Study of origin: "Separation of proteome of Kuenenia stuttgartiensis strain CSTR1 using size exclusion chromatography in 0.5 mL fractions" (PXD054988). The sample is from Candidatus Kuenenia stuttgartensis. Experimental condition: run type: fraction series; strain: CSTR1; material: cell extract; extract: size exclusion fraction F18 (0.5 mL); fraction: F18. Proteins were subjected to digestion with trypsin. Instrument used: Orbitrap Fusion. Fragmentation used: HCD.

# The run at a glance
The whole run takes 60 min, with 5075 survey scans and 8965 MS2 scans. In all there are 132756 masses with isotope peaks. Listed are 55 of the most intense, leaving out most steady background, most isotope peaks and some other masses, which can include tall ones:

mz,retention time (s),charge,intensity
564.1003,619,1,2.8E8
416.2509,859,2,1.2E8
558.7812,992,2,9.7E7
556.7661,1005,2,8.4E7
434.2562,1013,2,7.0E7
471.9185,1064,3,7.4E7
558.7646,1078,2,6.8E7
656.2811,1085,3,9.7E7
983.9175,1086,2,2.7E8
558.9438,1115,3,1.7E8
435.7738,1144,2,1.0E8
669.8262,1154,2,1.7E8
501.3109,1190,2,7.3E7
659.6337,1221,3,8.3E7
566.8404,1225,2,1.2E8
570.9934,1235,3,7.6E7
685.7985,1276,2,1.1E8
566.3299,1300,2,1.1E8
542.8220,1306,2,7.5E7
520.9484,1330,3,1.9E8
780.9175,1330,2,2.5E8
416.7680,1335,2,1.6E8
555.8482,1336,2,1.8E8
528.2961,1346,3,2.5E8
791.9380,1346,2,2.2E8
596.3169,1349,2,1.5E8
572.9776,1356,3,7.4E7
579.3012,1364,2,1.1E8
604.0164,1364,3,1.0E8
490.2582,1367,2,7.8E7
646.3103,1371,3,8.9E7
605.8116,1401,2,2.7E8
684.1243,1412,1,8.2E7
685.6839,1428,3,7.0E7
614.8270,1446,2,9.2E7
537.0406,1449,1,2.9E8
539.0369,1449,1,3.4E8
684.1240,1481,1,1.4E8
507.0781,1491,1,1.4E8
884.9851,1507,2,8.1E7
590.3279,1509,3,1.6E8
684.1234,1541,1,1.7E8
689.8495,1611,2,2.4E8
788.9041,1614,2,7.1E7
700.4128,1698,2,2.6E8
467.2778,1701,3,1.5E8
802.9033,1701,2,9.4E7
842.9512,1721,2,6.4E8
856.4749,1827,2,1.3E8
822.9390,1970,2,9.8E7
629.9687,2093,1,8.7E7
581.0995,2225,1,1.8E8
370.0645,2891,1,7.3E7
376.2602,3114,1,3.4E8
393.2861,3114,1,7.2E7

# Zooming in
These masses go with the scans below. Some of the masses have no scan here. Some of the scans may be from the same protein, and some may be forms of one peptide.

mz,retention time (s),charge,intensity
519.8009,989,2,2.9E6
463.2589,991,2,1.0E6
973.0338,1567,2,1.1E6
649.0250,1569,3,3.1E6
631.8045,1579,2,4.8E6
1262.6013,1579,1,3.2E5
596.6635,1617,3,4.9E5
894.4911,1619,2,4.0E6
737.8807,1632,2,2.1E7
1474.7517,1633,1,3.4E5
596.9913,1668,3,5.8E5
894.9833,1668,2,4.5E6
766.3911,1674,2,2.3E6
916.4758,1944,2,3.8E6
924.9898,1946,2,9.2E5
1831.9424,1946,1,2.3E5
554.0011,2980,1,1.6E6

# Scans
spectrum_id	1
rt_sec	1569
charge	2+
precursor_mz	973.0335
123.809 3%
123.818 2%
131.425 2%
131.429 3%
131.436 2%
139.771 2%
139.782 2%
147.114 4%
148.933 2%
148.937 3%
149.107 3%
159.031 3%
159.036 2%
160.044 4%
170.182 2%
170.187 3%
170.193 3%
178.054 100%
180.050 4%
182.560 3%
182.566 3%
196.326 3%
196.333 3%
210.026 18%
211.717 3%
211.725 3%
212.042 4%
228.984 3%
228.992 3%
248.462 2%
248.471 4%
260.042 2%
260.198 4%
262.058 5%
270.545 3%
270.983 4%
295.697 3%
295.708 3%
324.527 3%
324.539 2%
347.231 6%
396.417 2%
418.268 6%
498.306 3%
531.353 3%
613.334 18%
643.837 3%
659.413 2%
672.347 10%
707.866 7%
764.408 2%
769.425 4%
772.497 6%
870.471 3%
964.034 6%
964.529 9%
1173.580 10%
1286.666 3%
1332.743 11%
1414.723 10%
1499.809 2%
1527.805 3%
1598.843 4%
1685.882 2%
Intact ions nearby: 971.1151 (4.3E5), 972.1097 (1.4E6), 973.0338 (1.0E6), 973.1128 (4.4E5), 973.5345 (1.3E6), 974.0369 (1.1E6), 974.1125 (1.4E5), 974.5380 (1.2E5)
Peptide candidates:
* RIVEN[Deamidated]GVTTSDLGAIASLK [very strong, 99%]
Protein: Beta-ketoacyl-[acyl-carrier-protein] synthase III (fabH, Q1PYH3, Kuenenia stuttgartiensis)
Peak identities:
613.334	b5
1332.743	y14
1173.580	b11
1414.723	b14
672.347	b13^2
964.529	precursor-NH3^2
707.866	b14^2
347.231	y3
418.268	y4
964.034	precursor-H2O^2
772.497	y8
769.425	b7
147.114	y1
1598.843	b16
260.198	y2
1527.805	b15
1286.666	b12
498.306	b4
531.353	y5
643.837	b12^2
870.471	b8
659.413	y7
1685.882	b17
764.408	b15^2
1499.809	a15

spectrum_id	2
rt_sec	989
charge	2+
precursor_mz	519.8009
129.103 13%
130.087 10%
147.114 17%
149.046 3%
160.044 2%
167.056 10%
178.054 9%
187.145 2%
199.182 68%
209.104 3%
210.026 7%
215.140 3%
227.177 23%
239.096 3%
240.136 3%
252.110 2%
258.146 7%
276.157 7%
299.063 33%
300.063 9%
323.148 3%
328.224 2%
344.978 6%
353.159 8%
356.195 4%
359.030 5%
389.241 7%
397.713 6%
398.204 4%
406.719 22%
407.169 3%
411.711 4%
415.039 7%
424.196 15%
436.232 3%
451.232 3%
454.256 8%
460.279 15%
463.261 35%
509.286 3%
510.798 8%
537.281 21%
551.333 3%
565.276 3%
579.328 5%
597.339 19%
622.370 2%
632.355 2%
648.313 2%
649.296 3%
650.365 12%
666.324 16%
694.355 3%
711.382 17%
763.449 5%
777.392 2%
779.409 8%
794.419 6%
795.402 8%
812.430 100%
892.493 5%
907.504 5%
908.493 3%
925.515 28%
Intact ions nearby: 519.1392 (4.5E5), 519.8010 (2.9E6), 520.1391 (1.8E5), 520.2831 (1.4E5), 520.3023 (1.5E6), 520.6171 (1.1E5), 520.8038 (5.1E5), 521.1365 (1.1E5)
Peptide candidates:
* ILTNHALEK [very strong, 99%]
Protein: Beta-ketoacyl-[acyl-carrier-protein] synthase III (fabH, Q1PYH3, Kuenenia stuttgartiensis)
Peak identities:
812.430	y7
199.182	a2
463.261	y8^2
925.515	y8
227.177	b2
406.719	y7^2
597.339	y5
711.382	y6
147.114	y1
424.196	int TNHA
460.279	y4
129.103	y1-H2O
650.365	b6
130.087	y1-NH3
454.256	y8-H2O^2
353.159	int TNH
795.402	y7-NH3
510.798	precursor-H2O^2
258.146	y2-H2O
276.157	y2
389.241	y3
397.713	y7-H2O^2
794.419	y7-H2O
907.504	y8-H2O
892.493	b8
579.328	b5
763.449	b7
356.195	y6^2
398.204	y7-NH3^2
215.140	int LT
209.104	int HA
323.148	int NHA
908.493	y8-NH3
451.232	int HALE
436.232	int NHAL
694.355	y6-NH3
551.333	a5
632.355	b6-H2O
252.110	int NH
328.224	b3
622.370	a6
187.145	int LT-CO

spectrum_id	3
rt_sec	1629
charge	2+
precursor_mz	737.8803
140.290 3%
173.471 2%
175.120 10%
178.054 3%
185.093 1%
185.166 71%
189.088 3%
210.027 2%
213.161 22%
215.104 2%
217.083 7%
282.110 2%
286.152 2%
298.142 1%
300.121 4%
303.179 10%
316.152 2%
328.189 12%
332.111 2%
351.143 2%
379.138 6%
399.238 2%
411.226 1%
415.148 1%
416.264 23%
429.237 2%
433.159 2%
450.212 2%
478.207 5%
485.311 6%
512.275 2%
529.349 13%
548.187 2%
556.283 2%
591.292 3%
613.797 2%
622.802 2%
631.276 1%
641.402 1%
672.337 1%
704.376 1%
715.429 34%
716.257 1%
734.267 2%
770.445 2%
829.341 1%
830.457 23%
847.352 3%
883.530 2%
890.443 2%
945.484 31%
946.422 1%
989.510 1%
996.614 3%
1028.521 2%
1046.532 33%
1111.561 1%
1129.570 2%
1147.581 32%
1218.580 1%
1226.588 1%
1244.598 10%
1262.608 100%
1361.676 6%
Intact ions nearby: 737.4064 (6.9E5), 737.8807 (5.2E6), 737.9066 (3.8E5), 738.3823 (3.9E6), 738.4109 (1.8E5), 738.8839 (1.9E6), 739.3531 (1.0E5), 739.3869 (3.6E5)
Peptide candidates:
* LVDTTDDWILQR [very strong, 99%]
Protein: Beta-ketoacyl-[acyl-carrier-protein] synthase III (fabH, Q1PYH3, Kuenenia stuttgartiensis)
Peak identities:
1262.608	y10
185.166	a2
715.429	y5
1046.532	y8
1147.581	y9
945.484	y7
830.457	y6
416.264	y3
213.161	b2
529.349	y4
328.189	b3
303.179	y2
1244.598	y10-H2O
175.120	y1
217.083	int DT
1361.676	y11
189.088	int DT-CO
622.802	y10-H2O^2
215.104	int VD
429.237	b4
399.238	y3-NH3
512.275	b5-H2O
433.159	int DTTD
286.152	y2-NH3
1129.570	y9-H2O
316.152	int VDT
1028.521	y8-H2O
332.111	int TDD
298.142	int VDT-H2O
946.422	b8
411.226	b4-H2O
672.337	y11-H2O^2

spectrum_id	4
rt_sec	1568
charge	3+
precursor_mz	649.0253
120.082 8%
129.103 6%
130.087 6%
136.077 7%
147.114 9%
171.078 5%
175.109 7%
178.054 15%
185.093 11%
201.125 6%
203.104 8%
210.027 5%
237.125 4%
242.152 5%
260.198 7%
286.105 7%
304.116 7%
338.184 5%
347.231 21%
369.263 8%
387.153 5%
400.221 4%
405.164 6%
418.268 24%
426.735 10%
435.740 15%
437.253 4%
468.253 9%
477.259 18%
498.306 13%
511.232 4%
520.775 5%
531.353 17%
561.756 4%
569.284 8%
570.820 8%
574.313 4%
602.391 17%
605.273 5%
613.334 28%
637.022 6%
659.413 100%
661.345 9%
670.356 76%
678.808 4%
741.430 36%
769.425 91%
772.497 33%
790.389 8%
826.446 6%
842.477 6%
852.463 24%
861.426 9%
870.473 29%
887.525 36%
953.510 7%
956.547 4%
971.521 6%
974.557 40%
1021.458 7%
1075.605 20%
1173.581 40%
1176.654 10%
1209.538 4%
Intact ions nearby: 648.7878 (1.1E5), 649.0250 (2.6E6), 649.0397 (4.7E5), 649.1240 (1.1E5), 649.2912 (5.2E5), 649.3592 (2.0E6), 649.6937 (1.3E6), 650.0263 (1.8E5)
The same neutral mass as scan 1, in a different charge state and at about the same time. Recurring here: that scan's b11, y1, y2, y3, y4, y5, y7 and y8.
Peptide candidates:
* RIVEN[Deamidated]GVTTSDLGAIASLK [very strong, 99%]
Protein: Beta-ketoacyl-[acyl-carrier-protein] synthase III (fabH, Q1PYH3, Kuenenia stuttgartiensis)
Peak identities:
659.413	y7
769.425	b7
670.356	b6
1173.581	b11
974.557	y10
887.525	y9
741.430	a7
772.497	y8
870.473	b8
613.334	b5
418.268	y4
852.463	b8-H2O
347.231	y3
1075.605	y11
477.259	b9-H2O^2
531.353	y5
602.391	y6
435.740	b8^2
498.306	b4
185.093	int TT-H2O
1176.654	y12
426.735	b8-H2O^2
147.114	y1
203.104	int TT
369.263	b3
953.510	b9-H2O
286.105	int TSD-H2O
260.198	y2
175.109	int TT-CO
304.116	int TSD
405.164	int TTSD
129.103	y1-H2O
971.521	b9
130.087	y1-NH3
842.477	a8
201.125	y4-NH3^2
242.152	int LGA
520.775	b10-H2O^2
956.547	y10-H2O

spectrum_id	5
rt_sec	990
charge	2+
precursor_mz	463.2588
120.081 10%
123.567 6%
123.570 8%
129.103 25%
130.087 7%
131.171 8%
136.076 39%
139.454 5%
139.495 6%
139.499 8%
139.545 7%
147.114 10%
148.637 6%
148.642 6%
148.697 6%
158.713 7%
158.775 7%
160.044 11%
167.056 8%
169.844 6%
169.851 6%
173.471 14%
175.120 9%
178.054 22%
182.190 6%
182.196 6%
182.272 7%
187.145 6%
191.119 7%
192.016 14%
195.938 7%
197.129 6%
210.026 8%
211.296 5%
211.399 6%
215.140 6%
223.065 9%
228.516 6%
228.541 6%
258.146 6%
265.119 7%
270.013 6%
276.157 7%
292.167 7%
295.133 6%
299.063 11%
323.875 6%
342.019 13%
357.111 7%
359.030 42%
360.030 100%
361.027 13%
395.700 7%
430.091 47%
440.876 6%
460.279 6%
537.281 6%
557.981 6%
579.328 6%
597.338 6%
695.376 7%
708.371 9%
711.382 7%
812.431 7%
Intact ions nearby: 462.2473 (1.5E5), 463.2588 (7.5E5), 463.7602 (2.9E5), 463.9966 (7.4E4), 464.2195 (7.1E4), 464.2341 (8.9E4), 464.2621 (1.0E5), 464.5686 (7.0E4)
Against scan 2, the neutral mass is about 113.08 Da lighter. The two peak together, so the shorter may have broken off the longer in the ion source. Shared peaks include scan 2's y1, y2, y4, y5, y6 and y7. Moved by the same mass: that scan's b3 to 215.140 (b2 here), b6 to 537.281 (b5 here).
Peptide candidates:
* LTNHALEK [strong, 90%]
Protein: Beta-ketoacyl-[acyl-carrier-protein] synthase III (fabH, Q1PYH3, Kuenenia stuttgartiensis)
Peak identities:
129.103	y1-H2O
147.114	y1
130.087	y1-NH3
276.157	y2
812.431	y7
711.382	y6
597.338	y5
258.146	y2-H2O
197.129	b2-H2O
579.328	y5-H2O
537.281	b5
460.279	y4
187.145	a2
215.140	b2

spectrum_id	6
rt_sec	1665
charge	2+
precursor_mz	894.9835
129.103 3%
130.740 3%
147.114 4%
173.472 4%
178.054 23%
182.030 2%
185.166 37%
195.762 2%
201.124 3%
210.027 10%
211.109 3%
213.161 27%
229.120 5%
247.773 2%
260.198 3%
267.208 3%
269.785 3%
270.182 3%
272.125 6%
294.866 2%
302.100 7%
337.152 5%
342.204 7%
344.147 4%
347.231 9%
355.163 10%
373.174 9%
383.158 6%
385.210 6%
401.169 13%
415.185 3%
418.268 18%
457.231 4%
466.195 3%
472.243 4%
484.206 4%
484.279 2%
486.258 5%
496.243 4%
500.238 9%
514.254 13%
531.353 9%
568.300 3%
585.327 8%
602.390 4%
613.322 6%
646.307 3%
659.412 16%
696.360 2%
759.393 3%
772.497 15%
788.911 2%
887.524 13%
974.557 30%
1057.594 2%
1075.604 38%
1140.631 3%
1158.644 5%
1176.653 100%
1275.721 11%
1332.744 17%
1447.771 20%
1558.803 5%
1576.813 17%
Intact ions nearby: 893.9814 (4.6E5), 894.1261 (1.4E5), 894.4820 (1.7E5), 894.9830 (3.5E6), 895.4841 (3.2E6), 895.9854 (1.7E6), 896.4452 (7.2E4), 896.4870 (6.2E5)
Relative to scan 1, the neutral mass is about 156.10 Da lighter. Recurring here: that scan's y1, y2, y3, y4, y5, y7, y8 and y14. Shifted by that mass: scan 1's b4 to 342.204 (b3 here), b5 to 457.231 (b4 here), b7 to 613.322 (b6 here).
Peptide candidates:
* IVEN[Deamidated]GVTTSDLGAIASLK [very strong, 99%]
Protein: Beta-ketoacyl-[acyl-carrier-protein] synthase III (fabH, Q1PYH3, Kuenenia stuttgartiensis)
Peak identities:
1176.653	y12
1075.604	y11
185.166	a2
974.557	y10
213.161	b2
1447.771	y15
418.268	y4
1332.744	y14
1576.813	y16
659.412	y7
772.497	y8
401.169	int VEN[Deamidated]G
514.254	b5
887.524	y9
1275.721	y13
347.231	y3
531.353	y5
373.174	int N[Deamidated]GVT
585.327	a6
302.100	int EN[Deamidated]G
342.204	b3
272.125	int N[Deamidated]GV
613.322	b6
486.258	a5
1158.644	y12-H2O
1558.803	y16-H2O
229.120	int VE
602.390	y6
457.231	b4
496.243	b5-H2O
344.147	int VEN[Deamidated]
147.114	y1
260.198	y2
129.103	y1-H2O
211.109	int VE-H2O
201.124	int VT
696.360	b7-H2O
788.911	y16^2
1057.594	y11-H2O

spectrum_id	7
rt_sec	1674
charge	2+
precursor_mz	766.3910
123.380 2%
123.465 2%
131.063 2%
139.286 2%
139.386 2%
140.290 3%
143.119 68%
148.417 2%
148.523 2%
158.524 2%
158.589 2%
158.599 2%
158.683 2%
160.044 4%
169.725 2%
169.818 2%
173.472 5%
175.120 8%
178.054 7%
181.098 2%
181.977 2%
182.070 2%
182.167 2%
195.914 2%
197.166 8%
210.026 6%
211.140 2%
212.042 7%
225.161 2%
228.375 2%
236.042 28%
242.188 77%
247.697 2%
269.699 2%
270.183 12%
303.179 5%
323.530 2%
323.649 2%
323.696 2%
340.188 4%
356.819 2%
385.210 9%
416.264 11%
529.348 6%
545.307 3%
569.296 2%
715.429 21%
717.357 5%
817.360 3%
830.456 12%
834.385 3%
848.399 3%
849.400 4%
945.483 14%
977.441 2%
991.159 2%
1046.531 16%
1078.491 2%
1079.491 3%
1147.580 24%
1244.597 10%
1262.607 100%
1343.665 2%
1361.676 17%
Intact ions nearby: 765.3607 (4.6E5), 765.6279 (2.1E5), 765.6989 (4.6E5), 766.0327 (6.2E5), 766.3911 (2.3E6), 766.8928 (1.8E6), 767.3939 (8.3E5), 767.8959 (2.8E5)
Compared with scan 3, the neutral mass is about 57.02 Da heavier. Recurring here: scan 3's y4, y5, y6, y7, y8, y9, y10 and y11. Shifted by that mass: that scan's b2 to 270.183, b3 to 385.210.
Peptide candidates:
* [Carbamidomethyl]-LVDTTDDWILQR [moderate, 75%]
Protein: Beta-ketoacyl-[acyl-carrier-protein] synthase III (fabH, Q1PYH3, Kuenenia stuttgartiensis), if the peptide is right
Peak identities:
1262.607	y10
242.188	a2
143.119	a1
1147.580	y9
715.429	y5
1361.676	y11
1046.531	y8
945.483	y7
830.456	y6
270.183	b2
416.264	y3
1244.597	y10-H2O
385.210	b3
175.120	y1
529.348	y4
303.179	y2
817.360	b7
1343.665	y11-H2O
569.296	b5-H2O

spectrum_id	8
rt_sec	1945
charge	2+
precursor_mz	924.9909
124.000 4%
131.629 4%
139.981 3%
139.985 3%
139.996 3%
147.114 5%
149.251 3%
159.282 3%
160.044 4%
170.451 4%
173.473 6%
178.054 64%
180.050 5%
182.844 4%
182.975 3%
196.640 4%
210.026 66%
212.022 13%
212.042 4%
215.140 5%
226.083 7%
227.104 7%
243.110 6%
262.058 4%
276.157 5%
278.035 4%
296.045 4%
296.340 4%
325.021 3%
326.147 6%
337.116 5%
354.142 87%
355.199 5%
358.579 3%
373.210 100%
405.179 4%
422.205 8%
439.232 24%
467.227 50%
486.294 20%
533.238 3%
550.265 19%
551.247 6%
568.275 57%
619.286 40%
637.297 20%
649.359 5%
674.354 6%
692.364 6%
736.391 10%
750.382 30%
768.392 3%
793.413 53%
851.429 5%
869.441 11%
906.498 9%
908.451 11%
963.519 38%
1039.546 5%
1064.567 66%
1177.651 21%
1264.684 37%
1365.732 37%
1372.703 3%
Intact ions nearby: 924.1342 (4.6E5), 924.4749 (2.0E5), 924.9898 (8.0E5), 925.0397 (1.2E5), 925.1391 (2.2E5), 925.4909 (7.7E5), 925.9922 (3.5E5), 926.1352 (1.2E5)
Peptide candidates:
* QNQITSITGIGSYLPEK [very strong, 99%]
Protein: Beta-ketoacyl-[acyl-carrier-protein] synthase III (fabH, Q1PYH3, Kuenenia stuttgartiensis)
Peak identities:
373.210	y3
354.142	b3-NH3
1064.567	y10
568.275	b5-NH3
793.413	y7
467.227	b4-NH3
963.519	y9
1365.732	y13
1264.684	y12
1177.651	y11
486.294	y4
869.441	b8-NH3
736.391	y6
906.498	y8
226.083	b2-NH3
227.104	int PE
243.110	b2
147.114	y1
215.140	int IT
355.199	y3-H2O
649.359	y5
276.157	y2
1039.546	b10-NH3
768.392	b7-NH3

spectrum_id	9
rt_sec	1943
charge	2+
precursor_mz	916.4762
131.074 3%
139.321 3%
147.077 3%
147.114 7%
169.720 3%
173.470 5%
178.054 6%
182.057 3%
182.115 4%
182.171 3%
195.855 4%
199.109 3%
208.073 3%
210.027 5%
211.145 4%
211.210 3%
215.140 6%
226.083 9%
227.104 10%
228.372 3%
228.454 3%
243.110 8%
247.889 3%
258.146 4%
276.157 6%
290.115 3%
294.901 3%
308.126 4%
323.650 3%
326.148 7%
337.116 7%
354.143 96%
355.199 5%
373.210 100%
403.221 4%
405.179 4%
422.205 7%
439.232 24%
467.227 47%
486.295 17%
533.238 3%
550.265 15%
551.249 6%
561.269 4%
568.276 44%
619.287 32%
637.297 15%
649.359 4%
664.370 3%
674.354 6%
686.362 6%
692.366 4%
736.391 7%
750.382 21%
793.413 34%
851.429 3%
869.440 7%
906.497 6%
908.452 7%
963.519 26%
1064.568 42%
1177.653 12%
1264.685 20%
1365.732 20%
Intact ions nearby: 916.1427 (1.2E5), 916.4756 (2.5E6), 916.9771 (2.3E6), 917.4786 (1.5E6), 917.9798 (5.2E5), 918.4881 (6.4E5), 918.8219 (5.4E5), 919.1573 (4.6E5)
Compared with scan 8, the neutral mass is about 17.03 Da lighter. The peaks in common include that scan's y6, y7, y8, y9, y10, y11, y12 and y13. Shifted by that mass: scan 8's b2 to 226.083.
Peptide candidates:
* [Gln->pyro-Glu]-QNQITSITGIGSYLPEK [very strong, 99%]
Protein: Beta-ketoacyl-[acyl-carrier-protein] synthase III (fabH, Q1PYH3, Kuenenia stuttgartiensis)
Peak identities:
373.210	y3
354.143	b3
467.227	b4
568.276	b5
1064.568	y10
793.413	y7
963.519	y9
439.232	a4
750.382	b7-H2O
1365.732	y13
1264.685	y12
486.295	y4
637.297	b6-H2O
550.265	b5-H2O
1177.653	y11
227.104	int PE
226.083	b2
243.110	int NQ
147.114	y1
908.452	b9-H2O
869.440	b8
337.116	b3-NH3
326.148	a3
736.391	y6
906.497	y8
551.249	b5-NH3
215.140	int IT
276.157	y2
355.199	y3-H2O
649.359	y5
258.146	y2-H2O
403.221	int TSIT
211.145	int LP
308.126	int GSY
199.109	int PE-CO
290.115	int GSY-H2O
851.429	b8-H2O
208.073	b2-H2O

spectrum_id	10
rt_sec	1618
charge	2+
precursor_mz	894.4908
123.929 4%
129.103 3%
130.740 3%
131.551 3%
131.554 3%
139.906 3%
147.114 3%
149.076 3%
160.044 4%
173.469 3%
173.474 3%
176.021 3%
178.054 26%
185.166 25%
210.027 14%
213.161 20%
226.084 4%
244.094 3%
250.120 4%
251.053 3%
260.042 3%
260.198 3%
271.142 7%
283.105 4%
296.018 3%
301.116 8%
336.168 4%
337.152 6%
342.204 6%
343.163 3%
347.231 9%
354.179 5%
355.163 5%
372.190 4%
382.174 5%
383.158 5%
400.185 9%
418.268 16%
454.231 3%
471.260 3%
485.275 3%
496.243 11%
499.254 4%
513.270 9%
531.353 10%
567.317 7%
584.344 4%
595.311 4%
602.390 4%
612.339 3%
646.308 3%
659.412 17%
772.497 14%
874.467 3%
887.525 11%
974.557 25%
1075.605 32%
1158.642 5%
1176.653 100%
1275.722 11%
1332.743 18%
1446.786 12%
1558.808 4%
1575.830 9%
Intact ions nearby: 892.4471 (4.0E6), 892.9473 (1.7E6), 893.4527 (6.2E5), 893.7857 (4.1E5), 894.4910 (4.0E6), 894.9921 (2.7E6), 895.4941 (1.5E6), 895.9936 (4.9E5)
Compared with scan 6, the neutral mass is about 0.99 Da lighter. Recurring here: that scan's y7, y8, y9, y10, y11, y12, y13 and y14. Shifted by that mass: that scan's b5 to 513.270, b6 to 612.339, y15 to 1446.786, y16 to 1575.830.
Peptide candidates:
* IVENGVTTSDLGAIASLK [very strong, 99%]
Protein: Beta-ketoacyl-[acyl-carrier-protein] synthase III (fabH, Q1PYH3, Kuenenia stuttgartiensis)
Peak identities:
1176.653	y12
1075.605	y11
185.166	a2
974.557	y10
213.161	b2
1332.743	y14
659.412	y7
418.268	y4
772.497	y8
1446.786	y15
1275.722	y13
887.525	y9
496.243	b5-NH3
531.353	y5
1575.830	y16
400.185	int VENG
347.231	y3
513.270	b5
301.116	int ENG
271.142	int NGV
342.204	b3
1158.642	y12-H2O
584.344	a6
372.190	int NGVT
283.105	int ENG-H2O
1558.808	y16-NH3
226.084	int EN-H2O
595.311	b6-NH3
602.390	y6
244.094	int EN
612.339	b6
343.163	int VEN
129.103	y1-H2O
147.114	y1
485.275	a5
260.198	y2

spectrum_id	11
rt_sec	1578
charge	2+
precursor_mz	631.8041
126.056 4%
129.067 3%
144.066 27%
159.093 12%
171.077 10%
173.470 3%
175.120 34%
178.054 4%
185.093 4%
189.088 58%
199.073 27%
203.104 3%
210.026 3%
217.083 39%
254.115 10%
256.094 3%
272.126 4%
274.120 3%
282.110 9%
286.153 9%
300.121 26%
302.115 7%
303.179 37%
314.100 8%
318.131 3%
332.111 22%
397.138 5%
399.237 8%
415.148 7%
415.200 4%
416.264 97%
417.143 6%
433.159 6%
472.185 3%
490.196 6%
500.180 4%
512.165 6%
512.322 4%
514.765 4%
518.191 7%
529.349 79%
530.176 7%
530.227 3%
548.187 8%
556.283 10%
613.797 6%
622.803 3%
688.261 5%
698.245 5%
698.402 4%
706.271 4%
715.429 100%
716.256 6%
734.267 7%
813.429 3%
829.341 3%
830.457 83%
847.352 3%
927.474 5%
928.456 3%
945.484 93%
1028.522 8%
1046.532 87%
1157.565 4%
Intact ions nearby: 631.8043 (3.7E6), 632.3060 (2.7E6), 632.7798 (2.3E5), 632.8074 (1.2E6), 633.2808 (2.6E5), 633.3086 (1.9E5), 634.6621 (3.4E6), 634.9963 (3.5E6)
Relative to scan 3, this peptide measures about 212.15 Da lighter. The peaks in common include scan 3's y1, y2, y3, y4, y5, y6, y7 and y8. Moved by the same mass: scan 3's b4 to 217.083 (b2 here), b8 to 734.267 (b6 here).
Peptide candidates:
* DTTDDWILQR [very strong, 99%]
Protein: Beta-ketoacyl-[acyl-carrier-protein] synthase III (fabH, Q1PYH3, Kuenenia stuttgartiensis)
Peak identities:
715.429	y5
416.264	y3
945.484	y7
1046.532	y8
830.457	y6
529.349	y4
189.088	a2
217.083	b2
303.179	y2
175.120	y1
199.073	b2-H2O
300.121	b3-H2O
332.111	int TDD
159.093	imm. W
286.153	y2-NH3
1028.522	y8-H2O
399.237	y3-NH3
548.187	b5
314.100	int TDD-H2O
734.267	b6
518.191	int TDDW
530.176	b5-H2O
302.115	int DW
415.148	b4-H2O
433.159	b4
417.143	int DDW
716.256	b6-H2O
927.474	y7-H2O
698.402	y5-NH3
185.093	int TT-H2O
512.322	y4-NH3
415.200	int DWI
706.271	a6
514.765	y8-H2O^2
274.120	int DW-CO
530.227	int DDWI
847.352	b7
829.341	b7-H2O
928.456	y7-NH3
318.131	b3
813.429	y6-NH3
622.803	precursor-H2O^2
203.104	int TT

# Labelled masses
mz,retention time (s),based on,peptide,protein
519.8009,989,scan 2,ILTNHALEK,fabH
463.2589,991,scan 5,LTNHALEK,fabH
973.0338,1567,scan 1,RIVEN[Deamidated]GVTTSDLGAIASLK,fabH
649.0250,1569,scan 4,RIVEN[Deamidated]GVTTSDLGAIASLK,fabH
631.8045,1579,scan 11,DTTDDWILQR,fabH
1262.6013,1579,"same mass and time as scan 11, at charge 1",DTTDDWILQR,fabH
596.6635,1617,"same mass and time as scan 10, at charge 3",IVENGVTTSDLGAIASLK,fabH
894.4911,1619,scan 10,IVENGVTTSDLGAIASLK,fabH
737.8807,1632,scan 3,LVDTTDDWILQR,fabH
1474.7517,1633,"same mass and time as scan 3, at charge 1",LVDTTDDWILQR,fabH
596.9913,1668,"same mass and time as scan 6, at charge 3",IVEN[Deamidated]GVTTSDLGAIASLK,fabH
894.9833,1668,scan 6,IVEN[Deamidated]GVTTSDLGAIASLK,fabH
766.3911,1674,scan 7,[Carbamidomethyl]-LVDTTDDWILQR (uncertain),"fabH, if the peptide is right"
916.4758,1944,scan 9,[Gln->pyro-Glu]-QNQITSITGIGSYLPEK,fabH
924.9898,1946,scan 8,QNQITSITGIGSYLPEK,fabH
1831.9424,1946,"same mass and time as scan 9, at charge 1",[Gln->pyro-Glu]-QNQITSITGIGSYLPEK,fabH
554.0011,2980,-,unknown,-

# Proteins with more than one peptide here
- Scans 1, 2, 3, 4, 5, 6, 8, 9, 10 and 11: 7 peptides of Beta-ketoacyl-[acyl-carrier-protein] synthase III (fabH, Q1PYH3, Kuenenia stuttgartiensis). These scans cover residues 10-47 and 54-72 of its 336 residues. Scan 7 may belong here too.